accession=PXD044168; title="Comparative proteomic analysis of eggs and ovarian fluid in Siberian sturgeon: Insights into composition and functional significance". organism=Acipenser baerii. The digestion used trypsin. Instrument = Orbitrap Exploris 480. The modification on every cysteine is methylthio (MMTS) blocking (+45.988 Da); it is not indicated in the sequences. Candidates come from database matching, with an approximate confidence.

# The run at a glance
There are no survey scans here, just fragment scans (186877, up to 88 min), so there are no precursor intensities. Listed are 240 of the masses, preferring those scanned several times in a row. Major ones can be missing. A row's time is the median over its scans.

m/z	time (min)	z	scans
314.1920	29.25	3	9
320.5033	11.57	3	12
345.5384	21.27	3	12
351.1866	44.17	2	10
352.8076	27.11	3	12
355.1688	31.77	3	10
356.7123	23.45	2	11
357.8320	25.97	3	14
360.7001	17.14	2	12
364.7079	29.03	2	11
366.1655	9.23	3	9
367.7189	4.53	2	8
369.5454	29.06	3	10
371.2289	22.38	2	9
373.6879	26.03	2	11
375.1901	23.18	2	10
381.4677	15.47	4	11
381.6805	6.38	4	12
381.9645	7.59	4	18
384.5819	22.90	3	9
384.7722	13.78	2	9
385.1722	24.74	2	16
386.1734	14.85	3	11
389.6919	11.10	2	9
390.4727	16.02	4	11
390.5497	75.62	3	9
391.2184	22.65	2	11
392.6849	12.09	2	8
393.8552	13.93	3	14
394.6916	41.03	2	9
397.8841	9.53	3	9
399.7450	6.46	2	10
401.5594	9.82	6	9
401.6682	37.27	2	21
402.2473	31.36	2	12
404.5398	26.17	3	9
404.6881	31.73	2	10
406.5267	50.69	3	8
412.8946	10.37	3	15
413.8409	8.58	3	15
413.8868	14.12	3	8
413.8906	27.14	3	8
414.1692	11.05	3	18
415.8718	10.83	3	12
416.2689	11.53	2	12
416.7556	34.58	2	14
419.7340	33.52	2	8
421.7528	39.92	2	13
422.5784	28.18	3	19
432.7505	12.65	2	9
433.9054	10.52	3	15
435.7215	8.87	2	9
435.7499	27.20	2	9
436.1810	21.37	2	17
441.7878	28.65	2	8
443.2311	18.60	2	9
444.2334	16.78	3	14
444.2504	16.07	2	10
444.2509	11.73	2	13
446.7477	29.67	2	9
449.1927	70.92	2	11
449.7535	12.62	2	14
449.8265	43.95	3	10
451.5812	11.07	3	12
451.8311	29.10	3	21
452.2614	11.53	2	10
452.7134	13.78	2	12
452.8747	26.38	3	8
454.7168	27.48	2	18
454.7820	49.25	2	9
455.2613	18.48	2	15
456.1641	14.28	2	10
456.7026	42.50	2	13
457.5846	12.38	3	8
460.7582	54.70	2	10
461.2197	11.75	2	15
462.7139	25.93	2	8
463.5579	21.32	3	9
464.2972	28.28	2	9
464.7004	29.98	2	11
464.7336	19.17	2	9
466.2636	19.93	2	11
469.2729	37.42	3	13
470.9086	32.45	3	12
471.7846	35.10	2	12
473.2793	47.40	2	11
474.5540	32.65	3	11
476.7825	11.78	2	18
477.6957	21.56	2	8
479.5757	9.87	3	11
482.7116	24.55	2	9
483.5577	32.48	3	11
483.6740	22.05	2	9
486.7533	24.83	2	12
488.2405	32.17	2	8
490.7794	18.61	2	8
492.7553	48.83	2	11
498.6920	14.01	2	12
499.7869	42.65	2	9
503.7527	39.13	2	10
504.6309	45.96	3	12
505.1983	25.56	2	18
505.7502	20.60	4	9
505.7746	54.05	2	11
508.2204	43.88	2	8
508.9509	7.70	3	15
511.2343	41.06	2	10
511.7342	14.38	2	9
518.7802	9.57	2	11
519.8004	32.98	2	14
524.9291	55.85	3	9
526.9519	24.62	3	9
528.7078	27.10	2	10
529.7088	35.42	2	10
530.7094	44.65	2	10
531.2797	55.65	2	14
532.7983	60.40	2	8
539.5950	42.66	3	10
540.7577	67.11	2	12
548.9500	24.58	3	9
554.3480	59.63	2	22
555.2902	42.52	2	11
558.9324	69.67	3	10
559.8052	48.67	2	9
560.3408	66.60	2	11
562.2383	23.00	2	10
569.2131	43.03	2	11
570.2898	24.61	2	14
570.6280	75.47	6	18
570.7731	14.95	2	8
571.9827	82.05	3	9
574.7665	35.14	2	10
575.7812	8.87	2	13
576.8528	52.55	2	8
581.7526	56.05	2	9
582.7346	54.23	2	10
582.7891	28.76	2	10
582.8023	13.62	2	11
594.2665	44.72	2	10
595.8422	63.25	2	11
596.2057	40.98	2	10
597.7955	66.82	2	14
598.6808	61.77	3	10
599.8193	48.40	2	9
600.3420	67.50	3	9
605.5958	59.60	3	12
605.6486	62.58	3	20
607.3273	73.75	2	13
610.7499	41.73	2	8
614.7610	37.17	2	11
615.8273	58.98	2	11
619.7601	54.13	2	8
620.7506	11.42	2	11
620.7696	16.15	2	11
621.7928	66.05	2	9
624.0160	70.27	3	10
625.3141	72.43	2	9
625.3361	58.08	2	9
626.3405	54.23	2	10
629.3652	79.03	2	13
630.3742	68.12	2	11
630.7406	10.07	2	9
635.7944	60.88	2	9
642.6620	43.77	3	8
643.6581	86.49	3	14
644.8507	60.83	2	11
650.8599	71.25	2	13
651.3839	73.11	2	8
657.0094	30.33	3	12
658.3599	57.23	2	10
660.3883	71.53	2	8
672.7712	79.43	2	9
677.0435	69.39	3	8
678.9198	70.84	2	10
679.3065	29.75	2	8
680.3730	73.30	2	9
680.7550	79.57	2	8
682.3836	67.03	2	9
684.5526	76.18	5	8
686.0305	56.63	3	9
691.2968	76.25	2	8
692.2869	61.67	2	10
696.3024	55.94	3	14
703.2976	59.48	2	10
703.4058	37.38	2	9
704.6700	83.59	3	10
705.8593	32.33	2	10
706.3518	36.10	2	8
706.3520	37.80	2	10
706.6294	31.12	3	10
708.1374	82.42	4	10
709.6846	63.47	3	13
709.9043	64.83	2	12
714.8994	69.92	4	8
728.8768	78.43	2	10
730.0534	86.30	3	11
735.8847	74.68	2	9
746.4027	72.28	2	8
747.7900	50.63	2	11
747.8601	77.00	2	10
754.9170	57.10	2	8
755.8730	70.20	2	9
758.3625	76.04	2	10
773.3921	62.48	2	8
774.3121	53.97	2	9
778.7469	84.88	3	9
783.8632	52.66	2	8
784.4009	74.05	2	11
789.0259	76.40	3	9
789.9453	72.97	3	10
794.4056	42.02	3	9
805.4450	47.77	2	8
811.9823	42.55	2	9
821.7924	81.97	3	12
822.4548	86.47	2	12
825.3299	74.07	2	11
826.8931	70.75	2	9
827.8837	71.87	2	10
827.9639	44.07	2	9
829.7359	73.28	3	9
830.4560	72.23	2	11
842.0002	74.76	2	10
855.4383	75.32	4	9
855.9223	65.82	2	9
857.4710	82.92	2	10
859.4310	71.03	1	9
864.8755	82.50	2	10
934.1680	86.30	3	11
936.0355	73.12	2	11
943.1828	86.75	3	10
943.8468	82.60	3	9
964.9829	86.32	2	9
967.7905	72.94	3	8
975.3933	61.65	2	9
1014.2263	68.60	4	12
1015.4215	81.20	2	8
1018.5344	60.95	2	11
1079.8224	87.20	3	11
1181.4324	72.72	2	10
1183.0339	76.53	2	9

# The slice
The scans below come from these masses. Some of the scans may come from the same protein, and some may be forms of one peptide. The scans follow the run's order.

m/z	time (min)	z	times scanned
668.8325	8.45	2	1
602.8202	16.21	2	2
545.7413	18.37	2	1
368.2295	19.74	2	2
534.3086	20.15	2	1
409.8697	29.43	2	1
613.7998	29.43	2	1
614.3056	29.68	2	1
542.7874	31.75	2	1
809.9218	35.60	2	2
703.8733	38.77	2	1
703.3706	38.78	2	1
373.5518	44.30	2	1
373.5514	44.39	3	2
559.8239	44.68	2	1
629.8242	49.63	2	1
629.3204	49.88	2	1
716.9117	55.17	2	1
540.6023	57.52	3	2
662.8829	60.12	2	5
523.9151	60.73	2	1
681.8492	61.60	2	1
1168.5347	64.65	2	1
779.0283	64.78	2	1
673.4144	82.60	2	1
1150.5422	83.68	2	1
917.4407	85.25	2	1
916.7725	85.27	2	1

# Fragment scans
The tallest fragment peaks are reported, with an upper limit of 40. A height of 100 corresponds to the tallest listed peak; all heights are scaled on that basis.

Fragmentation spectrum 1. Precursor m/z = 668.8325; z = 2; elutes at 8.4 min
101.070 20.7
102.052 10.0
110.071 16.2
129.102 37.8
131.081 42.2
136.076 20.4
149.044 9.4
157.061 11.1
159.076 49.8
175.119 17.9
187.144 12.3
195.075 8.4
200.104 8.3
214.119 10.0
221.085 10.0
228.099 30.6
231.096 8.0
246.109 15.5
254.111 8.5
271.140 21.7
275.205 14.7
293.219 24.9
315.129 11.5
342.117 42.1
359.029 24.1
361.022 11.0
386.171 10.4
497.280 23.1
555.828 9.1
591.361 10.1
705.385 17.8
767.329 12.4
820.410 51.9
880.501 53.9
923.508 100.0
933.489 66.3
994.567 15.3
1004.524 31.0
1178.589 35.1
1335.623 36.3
Best candidate: SASSALDDSEVKK
Conf.: secure
Could also be: none in contention
Ions assigned: y2 = 275.205, y6 = 705.385, y7 = 820.410, y8 = 933.489, y9 = 1004.524, y11 = 1178.589, b2 = 159.076, b3 = 246.109, y1-H2O = 129.102, b3-H2O = 228.099, b4-H2O = 315.129, b5-H2O = 386.171, a2 = 131.081

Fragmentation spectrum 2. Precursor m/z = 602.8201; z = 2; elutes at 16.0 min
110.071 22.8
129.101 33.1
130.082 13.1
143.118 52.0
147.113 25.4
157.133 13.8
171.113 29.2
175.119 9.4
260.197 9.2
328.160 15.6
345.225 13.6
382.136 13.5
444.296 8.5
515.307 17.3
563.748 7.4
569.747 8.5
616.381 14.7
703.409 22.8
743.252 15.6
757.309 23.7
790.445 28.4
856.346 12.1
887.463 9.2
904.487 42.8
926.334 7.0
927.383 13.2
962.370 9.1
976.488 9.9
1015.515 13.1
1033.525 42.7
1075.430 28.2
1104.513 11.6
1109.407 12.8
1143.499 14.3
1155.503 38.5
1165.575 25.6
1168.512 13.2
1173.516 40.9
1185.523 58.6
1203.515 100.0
Best candidate: AVENSSTAVGIR selected as M+1
Conf.: secure
Could also be: none in contention
Ions assigned: y1 = 175.119, y3 = 345.225, y4 = 444.296, y6 = 616.381, y7 = 703.409, y8 = 790.445, y9 = 904.487, y10 = 1033.525, b2 = 171.113, y9-NH3 = 887.463, y10-H2O = 1015.515, a2 = 143.118

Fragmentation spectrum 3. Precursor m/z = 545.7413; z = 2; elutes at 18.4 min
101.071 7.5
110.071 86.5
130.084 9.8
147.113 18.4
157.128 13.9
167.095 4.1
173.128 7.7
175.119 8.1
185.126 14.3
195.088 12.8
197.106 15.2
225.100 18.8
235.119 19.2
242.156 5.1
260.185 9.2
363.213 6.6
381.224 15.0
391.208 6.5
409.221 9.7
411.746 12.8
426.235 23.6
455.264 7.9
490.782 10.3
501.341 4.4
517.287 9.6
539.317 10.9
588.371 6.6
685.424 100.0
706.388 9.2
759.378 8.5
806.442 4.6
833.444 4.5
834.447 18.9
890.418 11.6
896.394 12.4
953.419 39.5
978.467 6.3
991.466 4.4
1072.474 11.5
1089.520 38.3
Best candidate: HGCDTVIGSR
Conf.: probable
Could also be: none in contention
Ions assigned: y1 = 175.119, y8 = 896.394, y9 = 953.419, b2 = 195.088, a2 = 167.095, imm. H = 110.071

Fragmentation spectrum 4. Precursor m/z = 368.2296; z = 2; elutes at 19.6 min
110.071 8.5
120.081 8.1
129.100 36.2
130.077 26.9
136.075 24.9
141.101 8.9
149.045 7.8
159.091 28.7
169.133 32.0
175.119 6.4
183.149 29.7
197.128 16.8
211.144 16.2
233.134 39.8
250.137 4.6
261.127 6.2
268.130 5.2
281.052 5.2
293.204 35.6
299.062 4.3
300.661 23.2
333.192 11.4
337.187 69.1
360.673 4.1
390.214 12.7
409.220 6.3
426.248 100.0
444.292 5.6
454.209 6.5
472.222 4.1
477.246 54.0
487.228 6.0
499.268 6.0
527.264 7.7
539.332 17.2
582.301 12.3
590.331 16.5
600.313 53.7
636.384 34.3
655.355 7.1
Best candidate: VPLPGPR
Conf.: secure
Could also be: none in contention
Ions assigned: y1 = 175.119, y4 = 426.248, y5 = 539.332, y6 = 636.384, b2 = 197.128, y4-NH3 = 409.220, a2 = 169.133

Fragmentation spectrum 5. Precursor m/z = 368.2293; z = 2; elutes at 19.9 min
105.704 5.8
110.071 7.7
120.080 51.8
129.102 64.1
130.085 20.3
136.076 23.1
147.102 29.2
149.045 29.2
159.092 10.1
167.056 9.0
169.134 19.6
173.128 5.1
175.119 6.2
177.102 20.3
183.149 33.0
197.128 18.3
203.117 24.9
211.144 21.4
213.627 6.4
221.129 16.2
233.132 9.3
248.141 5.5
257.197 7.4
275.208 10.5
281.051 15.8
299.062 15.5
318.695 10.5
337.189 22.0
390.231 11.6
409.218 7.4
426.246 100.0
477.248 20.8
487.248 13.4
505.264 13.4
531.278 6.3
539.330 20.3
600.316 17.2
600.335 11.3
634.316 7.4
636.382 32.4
The same precursor as scan 4 and at about the same time. Recurring here: scan 4's b2, y1, y4, y5 and y6.
Best candidate: VPLPGPR
Conf.: secure
Could also be: none in contention
Ions assigned: y1 = 175.119, y4 = 426.246, y4++ = 213.627, y5 = 539.330, y6 = 636.382, y6++ = 318.695, b2 = 197.128, y4-NH3 = 409.218, a2 = 169.134

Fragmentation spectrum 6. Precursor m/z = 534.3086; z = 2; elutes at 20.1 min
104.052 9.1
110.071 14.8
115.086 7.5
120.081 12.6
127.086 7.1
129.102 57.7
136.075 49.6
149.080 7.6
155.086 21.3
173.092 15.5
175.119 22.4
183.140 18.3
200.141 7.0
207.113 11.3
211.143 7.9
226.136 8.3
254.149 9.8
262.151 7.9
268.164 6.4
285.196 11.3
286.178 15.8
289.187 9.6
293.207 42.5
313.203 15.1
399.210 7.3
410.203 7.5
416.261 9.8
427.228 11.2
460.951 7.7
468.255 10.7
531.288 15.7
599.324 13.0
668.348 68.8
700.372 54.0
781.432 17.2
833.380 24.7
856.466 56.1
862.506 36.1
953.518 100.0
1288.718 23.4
Best candidate: LPGVTSLHSR selected as M+1
Conf.: probable
Could also be: none in contention
Ions assigned: y1 = 175.119, y2 = 262.151, y3 = 399.210, y5 = 599.324, y6 = 700.372, y8 = 856.466, y9 = 953.518, b2 = 211.143, b3 = 268.164, y7-H2O = 781.432, y9-H2O++ = 468.255, internal-PGV = 254.149, imm. H = 110.071

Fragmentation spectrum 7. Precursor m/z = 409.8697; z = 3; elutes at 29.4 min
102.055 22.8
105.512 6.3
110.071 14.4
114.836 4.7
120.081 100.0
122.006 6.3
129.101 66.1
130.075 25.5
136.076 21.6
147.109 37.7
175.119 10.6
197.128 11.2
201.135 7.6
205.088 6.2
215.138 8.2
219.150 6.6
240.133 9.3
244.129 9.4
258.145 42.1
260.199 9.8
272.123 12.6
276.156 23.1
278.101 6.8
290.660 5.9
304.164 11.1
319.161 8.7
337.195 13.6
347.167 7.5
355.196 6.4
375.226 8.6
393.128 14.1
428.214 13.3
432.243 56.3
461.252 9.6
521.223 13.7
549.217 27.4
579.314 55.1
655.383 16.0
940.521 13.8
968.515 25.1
Best candidate: CKDGVVFGVEK selected as M+1
Conf.: secure
Could also be: none in contention
Ions assigned: y2 = 276.156, y3 = 375.226, y4 = 432.243, y5 = 579.314, b2 = 278.101, b3 = 393.128, b5 = 549.217, y1-H2O = 129.101, y2-H2O = 258.145, a5 = 521.223, internal-KD = 244.129, internal-DGV = 272.123, internal-VFG = 304.164, imm. E = 102.055, imm. F = 120.081

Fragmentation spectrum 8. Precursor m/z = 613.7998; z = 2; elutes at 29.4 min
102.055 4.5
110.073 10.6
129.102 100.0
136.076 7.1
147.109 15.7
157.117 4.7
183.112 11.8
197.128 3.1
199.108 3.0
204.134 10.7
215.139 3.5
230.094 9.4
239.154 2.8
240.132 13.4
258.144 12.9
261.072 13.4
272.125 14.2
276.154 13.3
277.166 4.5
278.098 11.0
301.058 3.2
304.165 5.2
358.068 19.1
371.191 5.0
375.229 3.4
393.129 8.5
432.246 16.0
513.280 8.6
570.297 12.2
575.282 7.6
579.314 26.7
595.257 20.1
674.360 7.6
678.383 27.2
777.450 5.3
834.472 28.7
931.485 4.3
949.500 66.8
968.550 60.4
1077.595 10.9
Best candidate: CKDGVVFGVEK
Conf.: secure
Could also be: none in contention
Ions assigned: y2 = 276.154, y3 = 375.229, y4 = 432.246, y5 = 579.314, y6 = 678.383, y7 = 777.450, y8 = 834.472, y9 = 949.500, y10 = 1077.595, b2 = 278.098, b3 = 393.129, y1-H2O = 129.102, y2-H2O = 258.144, y9-H2O = 931.485, b2-NH3 = 261.072, internal-DGV = 272.125, internal-VFG = 304.165, internal-DGVV = 371.191, imm. E = 102.055

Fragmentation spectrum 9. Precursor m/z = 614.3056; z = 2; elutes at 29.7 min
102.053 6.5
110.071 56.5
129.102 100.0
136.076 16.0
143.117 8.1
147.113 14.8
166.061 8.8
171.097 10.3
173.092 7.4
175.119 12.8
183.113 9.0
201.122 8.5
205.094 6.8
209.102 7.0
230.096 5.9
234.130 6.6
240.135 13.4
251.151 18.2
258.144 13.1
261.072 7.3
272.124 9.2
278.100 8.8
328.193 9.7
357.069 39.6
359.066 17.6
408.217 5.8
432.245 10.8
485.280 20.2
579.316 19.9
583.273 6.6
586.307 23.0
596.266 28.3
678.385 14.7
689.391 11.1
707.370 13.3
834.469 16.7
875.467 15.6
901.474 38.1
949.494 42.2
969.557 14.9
Best candidate: CKDGVVFGVEK selected as M+1
Conf.: probable
Could also be: none in contention
Ions assigned: y1 = 147.113, y4 = 432.245, y5 = 579.316, y6 = 678.385, y8 = 834.469, y9 = 949.494, b2 = 278.100, y1-H2O = 129.102, y2-H2O = 258.144, b2-NH3 = 261.072, internal-DGV = 272.124

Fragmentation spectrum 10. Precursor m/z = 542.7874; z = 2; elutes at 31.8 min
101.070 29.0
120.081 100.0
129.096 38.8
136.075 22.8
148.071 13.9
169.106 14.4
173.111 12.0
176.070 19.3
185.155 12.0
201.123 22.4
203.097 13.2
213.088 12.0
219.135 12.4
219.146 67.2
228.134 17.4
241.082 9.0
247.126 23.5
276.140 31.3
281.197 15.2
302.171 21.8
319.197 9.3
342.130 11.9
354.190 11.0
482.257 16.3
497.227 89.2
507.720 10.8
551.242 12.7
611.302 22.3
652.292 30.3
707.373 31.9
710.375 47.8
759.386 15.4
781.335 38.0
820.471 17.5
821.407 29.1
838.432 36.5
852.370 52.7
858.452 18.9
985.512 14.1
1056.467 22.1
Best candidate: VFQVEYATK
Conf.: secure
Could also be: none in contention
Ions assigned: y3 = 319.197, y4 = 482.257, y5 = 611.302, y6 = 710.375, y7 = 838.432, y8 = 985.512, y3-NH3 = 302.171, y7-NH3 = 821.407, a2 = 219.146, imm. Q = 101.070, imm. F = 120.081, imm. Y = 136.075

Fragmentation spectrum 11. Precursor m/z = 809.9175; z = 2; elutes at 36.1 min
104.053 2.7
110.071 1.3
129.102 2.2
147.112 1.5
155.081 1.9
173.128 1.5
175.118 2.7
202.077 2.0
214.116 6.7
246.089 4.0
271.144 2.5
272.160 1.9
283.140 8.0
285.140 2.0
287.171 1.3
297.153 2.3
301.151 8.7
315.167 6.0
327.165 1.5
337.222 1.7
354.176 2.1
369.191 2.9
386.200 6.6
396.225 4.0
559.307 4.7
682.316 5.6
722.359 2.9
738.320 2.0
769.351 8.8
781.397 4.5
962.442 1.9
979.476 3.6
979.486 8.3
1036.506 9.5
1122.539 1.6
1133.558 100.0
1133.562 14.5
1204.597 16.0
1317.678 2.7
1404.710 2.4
Best candidate: VNSLAPGPISGTEGYR selected as M+1
Conf.: secure
Could also be: none in contention
Ions assigned: y1 = 175.118, y6 = 682.316, y7 = 769.351, y9 = 979.486, y10 = 1036.506, y11 = 1133.558, y12 = 1204.597, y13 = 1317.678, y14 = 1404.710, b2 = 214.116, b3 = 301.151, b3-H2O = 283.140, b4-H2O = 396.225, internal-PG = 155.081, internal-SLA = 272.160, internal-NSL = 315.167

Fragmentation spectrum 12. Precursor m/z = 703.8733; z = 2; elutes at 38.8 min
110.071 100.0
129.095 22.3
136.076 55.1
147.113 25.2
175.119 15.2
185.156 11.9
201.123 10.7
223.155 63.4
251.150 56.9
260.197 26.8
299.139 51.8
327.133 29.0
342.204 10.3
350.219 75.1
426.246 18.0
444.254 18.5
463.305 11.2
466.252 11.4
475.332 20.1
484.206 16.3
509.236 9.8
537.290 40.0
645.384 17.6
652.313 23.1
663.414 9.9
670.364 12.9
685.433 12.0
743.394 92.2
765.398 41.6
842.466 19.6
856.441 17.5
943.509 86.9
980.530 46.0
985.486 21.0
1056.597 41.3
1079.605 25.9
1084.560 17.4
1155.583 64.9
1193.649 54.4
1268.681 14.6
Best candidate: HLAVEWGPNNIR selected as M+1
Conf.: secure
Could also be: none in contention
Ions assigned: y1 = 175.119, y6 = 670.364, y7 = 856.441, y8 = 985.486, y9 = 1084.560, y10 = 1155.583, y11 = 1268.681, b2 = 251.150, a2 = 223.155, imm. H = 110.071

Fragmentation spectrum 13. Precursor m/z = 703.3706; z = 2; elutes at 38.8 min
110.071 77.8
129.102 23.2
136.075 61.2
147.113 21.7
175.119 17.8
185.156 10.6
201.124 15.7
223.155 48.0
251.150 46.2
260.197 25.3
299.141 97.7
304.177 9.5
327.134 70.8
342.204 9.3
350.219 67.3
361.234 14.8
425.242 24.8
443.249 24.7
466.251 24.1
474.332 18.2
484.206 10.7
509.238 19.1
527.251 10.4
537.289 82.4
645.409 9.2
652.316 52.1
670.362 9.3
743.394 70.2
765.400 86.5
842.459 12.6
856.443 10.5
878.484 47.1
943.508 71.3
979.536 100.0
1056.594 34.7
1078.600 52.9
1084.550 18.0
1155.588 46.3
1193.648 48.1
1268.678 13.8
Best candidate: HLAVEWGPNNIR
Conf.: secure
Could also be: none in contention
Ions assigned: y1 = 175.119, y6 = 670.362, y7 = 856.443, y9 = 1084.550, y10 = 1155.588, y11 = 1268.678, b2 = 251.150, b3-H2O = 304.177, a2 = 223.155, imm. H = 110.071
Probable second peptide in the scan: YYVTIIDAPGHR (2+, m/z 702.87): b2 = 327.134, y4 = 466.251, b4 = 527.251, y5 = 537.289, y6 = 652.316, y7 = 765.400, y8 = 878.484, y9 = 979.536, y10 = 1078.600

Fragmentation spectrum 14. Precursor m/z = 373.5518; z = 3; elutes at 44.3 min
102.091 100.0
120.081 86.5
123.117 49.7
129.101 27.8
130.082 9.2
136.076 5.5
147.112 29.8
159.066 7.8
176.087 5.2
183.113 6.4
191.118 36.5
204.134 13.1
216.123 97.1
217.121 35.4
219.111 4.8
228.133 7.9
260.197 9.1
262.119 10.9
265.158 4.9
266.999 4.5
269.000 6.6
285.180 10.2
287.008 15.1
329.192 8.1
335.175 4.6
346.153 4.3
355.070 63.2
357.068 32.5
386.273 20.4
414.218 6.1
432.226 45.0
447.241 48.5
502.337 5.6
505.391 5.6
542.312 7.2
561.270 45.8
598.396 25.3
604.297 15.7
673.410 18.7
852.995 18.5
Best candidate: AFNLLKPMGK
Conf.: secure
Could also be: none in contention
Ions assigned: y1 = 147.112, y2 = 204.134, y3 = 335.175, y4 = 432.226, y6 = 673.410, b2 = 219.111, y1-H2O = 129.101, y4-H2O = 414.218, a2 = 191.118, imm. F = 120.081

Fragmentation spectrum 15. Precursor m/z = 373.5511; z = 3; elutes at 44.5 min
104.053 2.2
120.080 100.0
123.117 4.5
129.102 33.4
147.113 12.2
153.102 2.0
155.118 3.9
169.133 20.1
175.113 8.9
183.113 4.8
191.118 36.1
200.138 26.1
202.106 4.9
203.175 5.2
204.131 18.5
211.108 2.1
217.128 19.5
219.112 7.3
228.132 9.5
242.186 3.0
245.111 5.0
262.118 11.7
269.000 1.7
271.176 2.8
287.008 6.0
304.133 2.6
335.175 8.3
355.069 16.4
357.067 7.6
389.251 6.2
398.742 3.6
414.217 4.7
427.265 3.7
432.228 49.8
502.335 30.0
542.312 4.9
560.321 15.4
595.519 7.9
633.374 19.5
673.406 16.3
The same precursor as scan 14 and at about the same time. Recurring here: scan 14's b2, y1, y2, y3, y4 and y6.
Best candidate: AFNLLKPMGK
Conf.: secure
Could also be: none in contention
Ions assigned: y1 = 147.113, y2 = 204.131, y3 = 335.175, y4 = 432.228, y5 = 560.321, y6 = 673.406, b2 = 219.112, y1-H2O = 129.102, y4-H2O = 414.217, a2 = 191.118, internal-NL-CO = 200.138, internal-NL = 228.132, internal-LK = 242.186, internal-FN = 262.118, imm. M = 104.053, imm. F = 120.080

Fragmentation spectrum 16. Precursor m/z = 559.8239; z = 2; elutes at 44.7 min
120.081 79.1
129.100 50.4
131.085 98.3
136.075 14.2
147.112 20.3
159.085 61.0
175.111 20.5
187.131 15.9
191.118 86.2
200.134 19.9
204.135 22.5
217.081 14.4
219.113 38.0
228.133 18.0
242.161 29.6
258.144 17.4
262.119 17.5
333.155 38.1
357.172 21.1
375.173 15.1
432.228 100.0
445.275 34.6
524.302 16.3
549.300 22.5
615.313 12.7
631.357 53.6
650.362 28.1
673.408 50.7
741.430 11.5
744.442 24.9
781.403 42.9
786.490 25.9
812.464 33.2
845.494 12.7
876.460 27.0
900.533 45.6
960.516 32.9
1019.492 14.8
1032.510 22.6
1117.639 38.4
The same neutral mass as scan 14, in a different charge state and at about the same time. Recurring here: scan 14's b2, y1, y2, y4 and y6.
Best candidate: AFNLLKPMGK
Conf.: secure
Could also be: none in contention
Ions assigned: y1 = 147.112, y2 = 204.135, y4 = 432.228, y6 = 673.408, y7 = 786.490, y8 = 900.533, y9++ = 524.302, b2 = 219.113, b3 = 333.155, a2 = 191.118, imm. F = 120.081
Probable second peptide in the scan: SADTLWGIQK (2+, m/z 559.80): y4 = 445.275, y5 = 631.357, y6 = 744.442, y8 = 960.516

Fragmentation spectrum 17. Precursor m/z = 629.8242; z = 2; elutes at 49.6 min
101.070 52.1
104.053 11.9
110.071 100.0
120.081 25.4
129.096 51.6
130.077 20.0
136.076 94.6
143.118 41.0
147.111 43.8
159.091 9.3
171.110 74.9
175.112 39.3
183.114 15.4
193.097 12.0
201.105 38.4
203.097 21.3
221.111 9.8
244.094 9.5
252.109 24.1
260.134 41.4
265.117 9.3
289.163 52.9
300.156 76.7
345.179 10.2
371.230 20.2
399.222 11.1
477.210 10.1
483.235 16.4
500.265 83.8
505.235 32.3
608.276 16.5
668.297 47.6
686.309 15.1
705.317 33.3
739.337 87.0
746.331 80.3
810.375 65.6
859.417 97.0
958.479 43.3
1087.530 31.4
Best candidate: VAEVLDMPPMR selected as M+1
Conf.: secure
Could also be: none in contention
Ions assigned: y4 = 500.265, y6 = 746.331, y7 = 859.417, y8 = 958.479, y9 = 1087.530, b2 = 171.110, b3 = 300.156, b4 = 399.222, y4-NH3 = 483.235, a2 = 143.118, a4 = 371.230, imm. M = 104.053

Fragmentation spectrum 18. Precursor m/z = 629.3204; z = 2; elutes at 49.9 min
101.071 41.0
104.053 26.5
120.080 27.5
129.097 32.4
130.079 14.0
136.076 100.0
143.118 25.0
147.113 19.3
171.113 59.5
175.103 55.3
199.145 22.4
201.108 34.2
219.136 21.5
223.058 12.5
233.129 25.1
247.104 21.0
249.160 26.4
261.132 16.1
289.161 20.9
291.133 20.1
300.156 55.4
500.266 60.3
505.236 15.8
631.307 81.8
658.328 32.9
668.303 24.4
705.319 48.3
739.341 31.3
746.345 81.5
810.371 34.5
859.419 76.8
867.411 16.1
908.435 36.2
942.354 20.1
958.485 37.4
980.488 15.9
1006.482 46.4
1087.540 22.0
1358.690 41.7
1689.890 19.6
Best candidate: VAEVLDMPPMR
Conf.: secure
Could also be: none in contention
Ions assigned: y4 = 500.266, y5 = 631.307, y7 = 859.419, y8 = 958.485, y9 = 1087.540, b2 = 171.113, b3 = 300.156, a2 = 143.118, imm. M = 104.053
Probable second peptide in the scan: SDGLQQGYQVAAYTDNR (3+, m/z 629.29): y2 = 289.161, y4 = 505.236, y5 = 668.303, y6 = 739.341, y7 = 810.371

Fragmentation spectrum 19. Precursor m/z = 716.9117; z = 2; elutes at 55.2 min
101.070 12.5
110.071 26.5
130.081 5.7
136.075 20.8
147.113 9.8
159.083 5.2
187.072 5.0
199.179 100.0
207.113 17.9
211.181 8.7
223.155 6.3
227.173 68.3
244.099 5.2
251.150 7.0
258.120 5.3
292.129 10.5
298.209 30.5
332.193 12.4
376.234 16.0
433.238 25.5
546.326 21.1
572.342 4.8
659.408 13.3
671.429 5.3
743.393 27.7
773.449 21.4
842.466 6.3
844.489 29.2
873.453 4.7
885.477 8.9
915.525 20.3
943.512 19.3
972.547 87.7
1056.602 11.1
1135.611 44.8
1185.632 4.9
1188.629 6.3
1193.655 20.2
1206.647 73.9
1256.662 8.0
Best candidate: LIAYGAANLLTGQK
Conf.: secure
Could also be: none in contention
Ions assigned: y1 = 147.113, y3 = 332.193, y4 = 433.238, y5 = 546.326, y6 = 659.408, y7 = 773.449, y8 = 844.489, y9 = 915.525, y10 = 972.547, y11 = 1135.611, y12 = 1206.647, b2 = 227.173, b3 = 298.209, y12-H2O = 1188.629, a2 = 199.179, internal-AYG = 292.129, imm. Q = 101.070, imm. Y = 136.075

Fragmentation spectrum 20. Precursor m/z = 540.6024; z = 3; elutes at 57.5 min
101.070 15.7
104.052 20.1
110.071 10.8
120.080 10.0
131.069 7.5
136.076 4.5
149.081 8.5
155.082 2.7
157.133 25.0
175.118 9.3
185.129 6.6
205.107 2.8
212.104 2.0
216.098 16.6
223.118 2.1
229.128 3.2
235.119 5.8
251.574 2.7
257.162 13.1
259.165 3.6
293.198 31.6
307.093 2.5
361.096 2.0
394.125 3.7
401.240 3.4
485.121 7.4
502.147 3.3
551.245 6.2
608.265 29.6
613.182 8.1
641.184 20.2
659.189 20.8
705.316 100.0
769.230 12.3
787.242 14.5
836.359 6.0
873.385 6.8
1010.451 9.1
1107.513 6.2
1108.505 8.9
Best candidate: no peptide assigned

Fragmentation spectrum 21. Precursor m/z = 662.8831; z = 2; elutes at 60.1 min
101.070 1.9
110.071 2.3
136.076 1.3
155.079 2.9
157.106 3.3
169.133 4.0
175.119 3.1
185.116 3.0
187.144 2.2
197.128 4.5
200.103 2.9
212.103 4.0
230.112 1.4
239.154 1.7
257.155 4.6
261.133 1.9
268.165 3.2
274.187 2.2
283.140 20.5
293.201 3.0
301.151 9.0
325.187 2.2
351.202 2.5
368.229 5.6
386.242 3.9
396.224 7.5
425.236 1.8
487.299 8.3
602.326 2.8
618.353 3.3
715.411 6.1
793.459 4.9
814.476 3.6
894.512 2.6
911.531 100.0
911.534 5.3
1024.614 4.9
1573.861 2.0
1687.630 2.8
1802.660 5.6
Best candidate: AAGTIPVLDLAQR
Conf.: probable
Could also be: none in contention
Ions assigned: y1 = 175.119, y4 = 487.299, y5 = 602.326, y6 = 715.411, y7 = 814.476, y8 = 911.531, y9 = 1024.614, b3 = 200.103, b4 = 301.151, y8-NH3 = 894.512, b4-H2O = 283.140, b5-H2O = 396.224, internal-PV-CO = 169.133, internal-PV = 197.128, internal-AGT-H2O = 212.103, internal-AGT = 230.112, imm. Q = 101.070

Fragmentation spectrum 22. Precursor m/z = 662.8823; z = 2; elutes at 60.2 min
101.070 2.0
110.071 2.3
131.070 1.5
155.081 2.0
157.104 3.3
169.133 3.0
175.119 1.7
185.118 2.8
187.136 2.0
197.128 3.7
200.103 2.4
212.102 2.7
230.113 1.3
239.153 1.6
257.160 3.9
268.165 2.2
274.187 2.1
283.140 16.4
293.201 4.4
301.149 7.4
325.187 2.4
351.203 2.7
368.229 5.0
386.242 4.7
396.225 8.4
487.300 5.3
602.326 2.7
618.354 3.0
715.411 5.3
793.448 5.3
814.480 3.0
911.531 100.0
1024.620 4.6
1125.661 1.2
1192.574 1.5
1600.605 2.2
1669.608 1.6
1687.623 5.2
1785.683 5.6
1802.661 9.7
The same precursor as scan 21 and at about the same time. Shared peaks include that scan's b4, y1, y4, y5, y6, y7, y8 and y9.
Best candidate: AAGTIPVLDLAQR
Conf.: favoured
Could also be: AGATLPVLDLAQR [outside chance]
More than one sequence is compatible with the scan.
Ions assigned for the leading candidate: y1 = 175.119, y4 = 487.300, y5 = 602.326, y6 = 715.411, y7 = 814.480, y8 = 911.531, y9 = 1024.620, y10 = 1125.661, b3 = 200.103, b4 = 301.149, y12-H2O++ = 618.354, b4-H2O = 283.140, b5-H2O = 396.225, internal-PV-CO = 169.133, internal-PV = 197.128, internal-AGT-H2O = 212.102, internal-AGT = 230.113, imm. Q = 101.070

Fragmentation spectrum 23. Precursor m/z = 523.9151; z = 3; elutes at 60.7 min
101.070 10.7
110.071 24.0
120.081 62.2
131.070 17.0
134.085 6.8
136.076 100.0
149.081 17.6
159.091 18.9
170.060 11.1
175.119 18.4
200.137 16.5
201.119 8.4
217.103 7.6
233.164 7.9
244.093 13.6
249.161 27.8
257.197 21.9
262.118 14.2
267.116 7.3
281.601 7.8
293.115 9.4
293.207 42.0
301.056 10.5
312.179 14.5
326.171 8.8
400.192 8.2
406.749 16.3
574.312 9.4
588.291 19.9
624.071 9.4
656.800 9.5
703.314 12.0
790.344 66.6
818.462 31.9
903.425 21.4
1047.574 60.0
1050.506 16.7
Best candidate: LYENFLSDFEHR
Conf.: uncertain
Could also be: LYENFISDFEHR [uncertain]
The sequence fits with Ile and with Leu.
Ions assigned for the leading candidate: y1 = 175.119, y2 = 312.179, y4 = 588.291, y5 = 703.314, y6 = 790.344, y7 = 903.425, y8 = 1050.506, a2 = 249.161, internal-EN = 244.093, internal-NF = 262.118, internal-YE = 293.115, imm. H = 110.071, imm. F = 120.081, imm. Y = 136.076

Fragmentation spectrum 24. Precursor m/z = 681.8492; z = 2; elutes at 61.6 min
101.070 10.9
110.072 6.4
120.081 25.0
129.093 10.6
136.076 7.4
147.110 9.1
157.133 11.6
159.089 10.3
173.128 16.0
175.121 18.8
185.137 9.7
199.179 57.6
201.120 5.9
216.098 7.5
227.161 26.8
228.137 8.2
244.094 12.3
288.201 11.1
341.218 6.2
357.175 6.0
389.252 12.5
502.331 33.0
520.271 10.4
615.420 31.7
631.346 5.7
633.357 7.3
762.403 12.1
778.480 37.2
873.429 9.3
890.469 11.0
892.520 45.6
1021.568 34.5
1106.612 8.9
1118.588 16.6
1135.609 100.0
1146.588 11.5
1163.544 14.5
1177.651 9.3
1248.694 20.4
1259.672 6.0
Best candidate: (pyro)-QITFQEISSQAK
Conf.: favoured
Could also be: none in contention
Ions assigned: y1 = 147.110, y5 = 520.271, y6 = 633.357, y7 = 762.403, y8 = 890.469, y2-NH3 = 201.120, y8-NH3 = 873.429, imm. Q = 101.070, imm. F = 120.081
Probable second peptide in the scan: ILNENYILTLR (2+, m/z 681.39): y1 = 175.121, y2 = 288.201, b3 = 341.218, y3 = 389.252, y5 = 615.420, y6 = 778.480, y7 = 892.520, y8 = 1021.568, y9 = 1135.609, y10 = 1248.694

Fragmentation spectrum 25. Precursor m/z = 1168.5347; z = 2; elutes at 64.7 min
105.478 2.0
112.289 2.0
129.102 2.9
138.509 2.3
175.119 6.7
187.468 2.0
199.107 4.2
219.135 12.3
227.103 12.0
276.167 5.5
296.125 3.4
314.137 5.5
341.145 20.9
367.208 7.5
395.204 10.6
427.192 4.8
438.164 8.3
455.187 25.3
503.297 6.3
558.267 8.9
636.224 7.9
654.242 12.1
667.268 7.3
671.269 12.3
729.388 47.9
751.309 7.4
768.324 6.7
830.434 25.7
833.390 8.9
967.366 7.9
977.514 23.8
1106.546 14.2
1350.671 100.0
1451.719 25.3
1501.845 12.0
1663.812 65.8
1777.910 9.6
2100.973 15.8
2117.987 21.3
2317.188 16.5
Best candidate: DTPENNPDTPFEFTPENLTR selected as M+2
Conf.: secure
Could also be: none in contention
Ions assigned: y1 = 175.119, y2 = 276.167, y4 = 503.297, y6 = 729.388, y7 = 830.434, y8 = 977.514, y9 = 1106.546, y11 = 1350.671, y12 = 1451.719, y14 = 1663.812, y18 = 2117.987, b3 = 314.137, b6 = 671.269, b7 = 768.324, y18-NH3 = 2100.973, b3-H2O = 296.125, b6-NH3 = 654.242, b9-NH3 = 967.366, internal-TP = 199.107, internal-PE = 227.103, internal-PEN = 341.145, internal-PENN = 455.187, internal-PENNPD = 667.268

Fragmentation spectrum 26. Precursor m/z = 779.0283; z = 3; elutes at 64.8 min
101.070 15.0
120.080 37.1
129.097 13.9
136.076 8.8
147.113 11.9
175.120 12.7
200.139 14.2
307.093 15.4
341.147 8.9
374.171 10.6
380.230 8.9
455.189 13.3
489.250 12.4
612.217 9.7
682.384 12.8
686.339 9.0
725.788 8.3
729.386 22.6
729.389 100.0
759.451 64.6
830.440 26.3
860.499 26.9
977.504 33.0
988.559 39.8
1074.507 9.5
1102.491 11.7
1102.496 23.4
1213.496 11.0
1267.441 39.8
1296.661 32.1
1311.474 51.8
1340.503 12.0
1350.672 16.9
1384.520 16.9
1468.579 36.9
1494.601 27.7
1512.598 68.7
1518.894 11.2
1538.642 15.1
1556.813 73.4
Best candidate: DTPENNPDTPFEFTPENLTR selected as M+1
Conf.: probable
Could also be: none in contention
Ions assigned: y1 = 175.120, y6 = 729.389, y7 = 830.440, y8 = 977.504, y8++ = 489.250, y11 = 1350.672, internal-PEN = 341.147, internal-PFE = 374.171, internal-PENN = 455.189, imm. F = 120.080

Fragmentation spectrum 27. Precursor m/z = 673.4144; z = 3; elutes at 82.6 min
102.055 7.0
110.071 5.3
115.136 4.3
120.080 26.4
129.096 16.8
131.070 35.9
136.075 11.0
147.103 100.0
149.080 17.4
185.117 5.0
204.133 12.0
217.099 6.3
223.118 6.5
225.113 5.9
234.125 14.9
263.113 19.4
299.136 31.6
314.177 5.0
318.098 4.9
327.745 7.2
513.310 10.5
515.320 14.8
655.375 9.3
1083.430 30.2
Best candidate: no confident match

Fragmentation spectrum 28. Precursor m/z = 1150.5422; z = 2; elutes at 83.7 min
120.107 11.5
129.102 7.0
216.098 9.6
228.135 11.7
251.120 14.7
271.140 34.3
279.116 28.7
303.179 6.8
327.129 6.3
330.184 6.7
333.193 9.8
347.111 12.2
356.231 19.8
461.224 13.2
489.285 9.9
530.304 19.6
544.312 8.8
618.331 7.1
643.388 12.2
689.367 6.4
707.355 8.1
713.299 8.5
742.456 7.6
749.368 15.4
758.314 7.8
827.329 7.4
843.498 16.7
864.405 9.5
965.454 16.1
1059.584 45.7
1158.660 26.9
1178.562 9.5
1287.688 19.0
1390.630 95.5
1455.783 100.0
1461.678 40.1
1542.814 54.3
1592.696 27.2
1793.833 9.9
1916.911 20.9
Best candidate: FMVQSLMAPDNVTDMEGVWK selected as M+2
Conf.: probable
Could also be: none in contention
Ions assigned: y2 = 333.193, y4 = 489.285, y5 = 618.331, y6 = 749.368, y7 = 864.405, y8 = 965.454, y10 = 1178.562, y12 = 1390.630, y13 = 1461.678, y14 = 1592.696, b2 = 279.116, y1-H2O = 129.102, a2 = 251.120, internal-PDN = 327.129

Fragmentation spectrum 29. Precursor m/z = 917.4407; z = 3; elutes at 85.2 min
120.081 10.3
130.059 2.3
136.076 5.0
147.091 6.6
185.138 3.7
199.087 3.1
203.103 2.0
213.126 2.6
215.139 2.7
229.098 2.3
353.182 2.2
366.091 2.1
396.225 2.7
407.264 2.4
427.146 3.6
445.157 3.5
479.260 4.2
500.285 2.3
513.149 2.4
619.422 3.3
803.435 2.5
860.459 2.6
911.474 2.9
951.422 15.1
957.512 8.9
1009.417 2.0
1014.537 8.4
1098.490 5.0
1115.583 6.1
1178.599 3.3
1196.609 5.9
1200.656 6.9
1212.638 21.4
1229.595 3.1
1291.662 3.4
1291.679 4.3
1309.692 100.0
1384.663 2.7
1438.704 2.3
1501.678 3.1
Best candidate: FSCEPAGGLTSLTEPPTGPGFGVRPDL selected as M+2
Conf.: probable
Could also be: none in contention
Ions assigned: y4 = 500.285, y7 = 803.435, y8 = 860.459, y9 = 957.512, y9++ = 479.260, y10 = 1014.537, y11 = 1115.583, y12 = 1212.638, y13 = 1309.692, y14 = 1438.704, b4 = 513.149, b10 = 1009.417, y13-H2O = 1291.679, b3-H2O = 366.091, internal-LT = 215.139, internal-PPTG = 353.182, internal-PAGGL = 396.225, imm. F = 120.081

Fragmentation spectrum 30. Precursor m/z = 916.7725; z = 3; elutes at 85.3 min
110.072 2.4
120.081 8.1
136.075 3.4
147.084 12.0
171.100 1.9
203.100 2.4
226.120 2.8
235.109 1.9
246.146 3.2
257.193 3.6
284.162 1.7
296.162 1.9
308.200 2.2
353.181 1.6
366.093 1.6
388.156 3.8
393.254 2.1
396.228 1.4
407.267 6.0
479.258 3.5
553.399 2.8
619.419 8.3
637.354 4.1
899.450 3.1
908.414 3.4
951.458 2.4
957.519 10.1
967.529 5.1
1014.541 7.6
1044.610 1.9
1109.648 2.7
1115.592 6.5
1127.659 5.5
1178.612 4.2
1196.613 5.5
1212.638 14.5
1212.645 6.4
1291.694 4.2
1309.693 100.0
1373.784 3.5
Best candidate: FSCEPAGGLTSLTEPPTGPGFGVRPDL
Conf.: uncertain
Could also be: none in contention
Ions assigned: y9 = 957.519, y9++ = 479.258, y10 = 1014.541, y11 = 1115.592, y12 = 1212.638, y13 = 1309.693, b2 = 235.109, y13-H2O = 1291.694, b3-H2O = 366.093, internal-PAG = 226.120, internal-PPT = 296.162, internal-PPTG = 353.181, internal-PAGGL = 396.228, imm. F = 120.081

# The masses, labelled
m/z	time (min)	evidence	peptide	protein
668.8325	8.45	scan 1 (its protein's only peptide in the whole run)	SASSALDDSEVKK	Vapb (rests on one peptide)
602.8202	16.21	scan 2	AVENSSTAVGIR selected as M+1	Psma3
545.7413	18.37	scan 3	HGCDTVIGSR	Peroxisomal 2,4-dienoyl-CoA reductase [(3E)-enoyl-CoA-producing] (A0A662YYI2)
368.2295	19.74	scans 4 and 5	VPLPGPR	NDUFV2
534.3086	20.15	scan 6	LPGVTSLHSR selected as M+1	PSMD13
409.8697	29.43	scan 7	CKDGVVFGVEK selected as M+1	Psma3
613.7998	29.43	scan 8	CKDGVVFGVEK	Psma3
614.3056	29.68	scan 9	CKDGVVFGVEK selected as M+1	Psma3
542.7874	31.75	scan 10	VFQVEYATK	Psma3
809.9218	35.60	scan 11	VNSLAPGPISGTEGYR selected as M+1	Peroxisomal 2,4-dienoyl-CoA reductase [(3E)-enoyl-CoA-producing] (A0A662YYI2)
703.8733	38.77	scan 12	HLAVEWGPNNIR selected as M+1	Peroxisomal 2,4-dienoyl-CoA reductase [(3E)-enoyl-CoA-producing] (A0A662YYI2)
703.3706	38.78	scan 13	HLAVEWGPNNIR	Peroxisomal 2,4-dienoyl-CoA reductase [(3E)-enoyl-CoA-producing] (A0A662YYI2)
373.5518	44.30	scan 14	AFNLLKPMGK	Synaptic vesicle membrane protein VAT-1-like (A0A444UL21)
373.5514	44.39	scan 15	AFNLLKPMGK	Synaptic vesicle membrane protein VAT-1-like (A0A444UL21)
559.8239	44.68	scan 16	AFNLLKPMGK	Synaptic vesicle membrane protein VAT-1-like (A0A444UL21)
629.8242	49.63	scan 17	VAEVLDMPPMR selected as M+1	NDUFV2
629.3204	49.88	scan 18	VAEVLDMPPMR	NDUFV2
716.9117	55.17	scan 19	LIAYGAANLLTGQK	Synaptic vesicle membrane protein VAT-1-like (A0A444UL21)
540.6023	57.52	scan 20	unassigned	-
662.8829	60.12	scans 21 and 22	AAGTIPVLDLAQR	-
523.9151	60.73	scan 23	LYENFLSDFEHR (I or L uncertain)	PSMD13
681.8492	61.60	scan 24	(pyro)-QITFQEISSQAK (uncertain)	PSMD13, if the peptide is right
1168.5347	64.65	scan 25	DTPENNPDTPFEFTPENLTR selected as M+2	NDUFV2
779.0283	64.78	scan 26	DTPENNPDTPFEFTPENLTR selected as M+1	NDUFV2
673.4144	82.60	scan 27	unassigned	-
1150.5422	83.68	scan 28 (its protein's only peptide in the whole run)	FMVQSLMAPDNVTDMEGVWK selected as M+2	Vapb (rests on one peptide)
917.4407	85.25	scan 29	FSCEPAGGLTSLTEPPTGPGFGVRPDL selected as M+2	NDUFV2
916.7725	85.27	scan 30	FSCEPAGGLTSLTEPPTGPGFGVRPDL (uncertain)	NDUFV2, if the peptide is right

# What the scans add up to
- Scans 1 and 28: 2 peptides of Vesicle-associated membrane protein-associated protein B-like (Vapb, A0AAD8FUF8, Acipenser oxyrinchus). These scans cover residues 88-107 and 156-168 of its 245 residues.
- Scans 2, 7, 8, 9 and 10: 3 peptides of Proteasome subunit alpha type (Psma3, A0AAD8CG44, Acipenser oxyrinchus). These scans cover residues 21-52 of its 255 residues.
- Scans 3, 11, 12 and 13: 3 peptides of Peroxisomal 2,4-dienoyl-CoA reductase [(3E)-enoyl-CoA-producing] (EOD39_5677, A0A662YYI2, Acipenser ruthenus). These scans cover residues 1253-1262 and 1393-1420 of its 1494 residues.
- Scans 4, 5, 17, 18, 25, 26 and 29: 4 peptides of NADH dehydrogenase [ubiquinone] flavoprotein 2, mitochondrial (NDUFV2, A0AAD8GEW4, Acipenser oxyrinchus). These scans cover residues 39-58, 98-108, 210-216 and 220-246 of its 246 residues. Scan 30 may belong here too.
- Scans 6 and 23: 2 peptides of 26S proteasome non-ATPase regulatory subunit 13 (PSMD13, A0AAD8CIU3, Acipenser oxyrinchus). These scans cover residues 80-91 and 166-175 of its 376 residues. Scan 24 may belong here too.
- Scans 14, 15, 16 and 19: 2 peptides of Synaptic vesicle membrane protein VAT-1-like (EOD39_12491, A0A444UL21, Acipenser ruthenus). These scans cover residues 270-293 of its 1083 residues.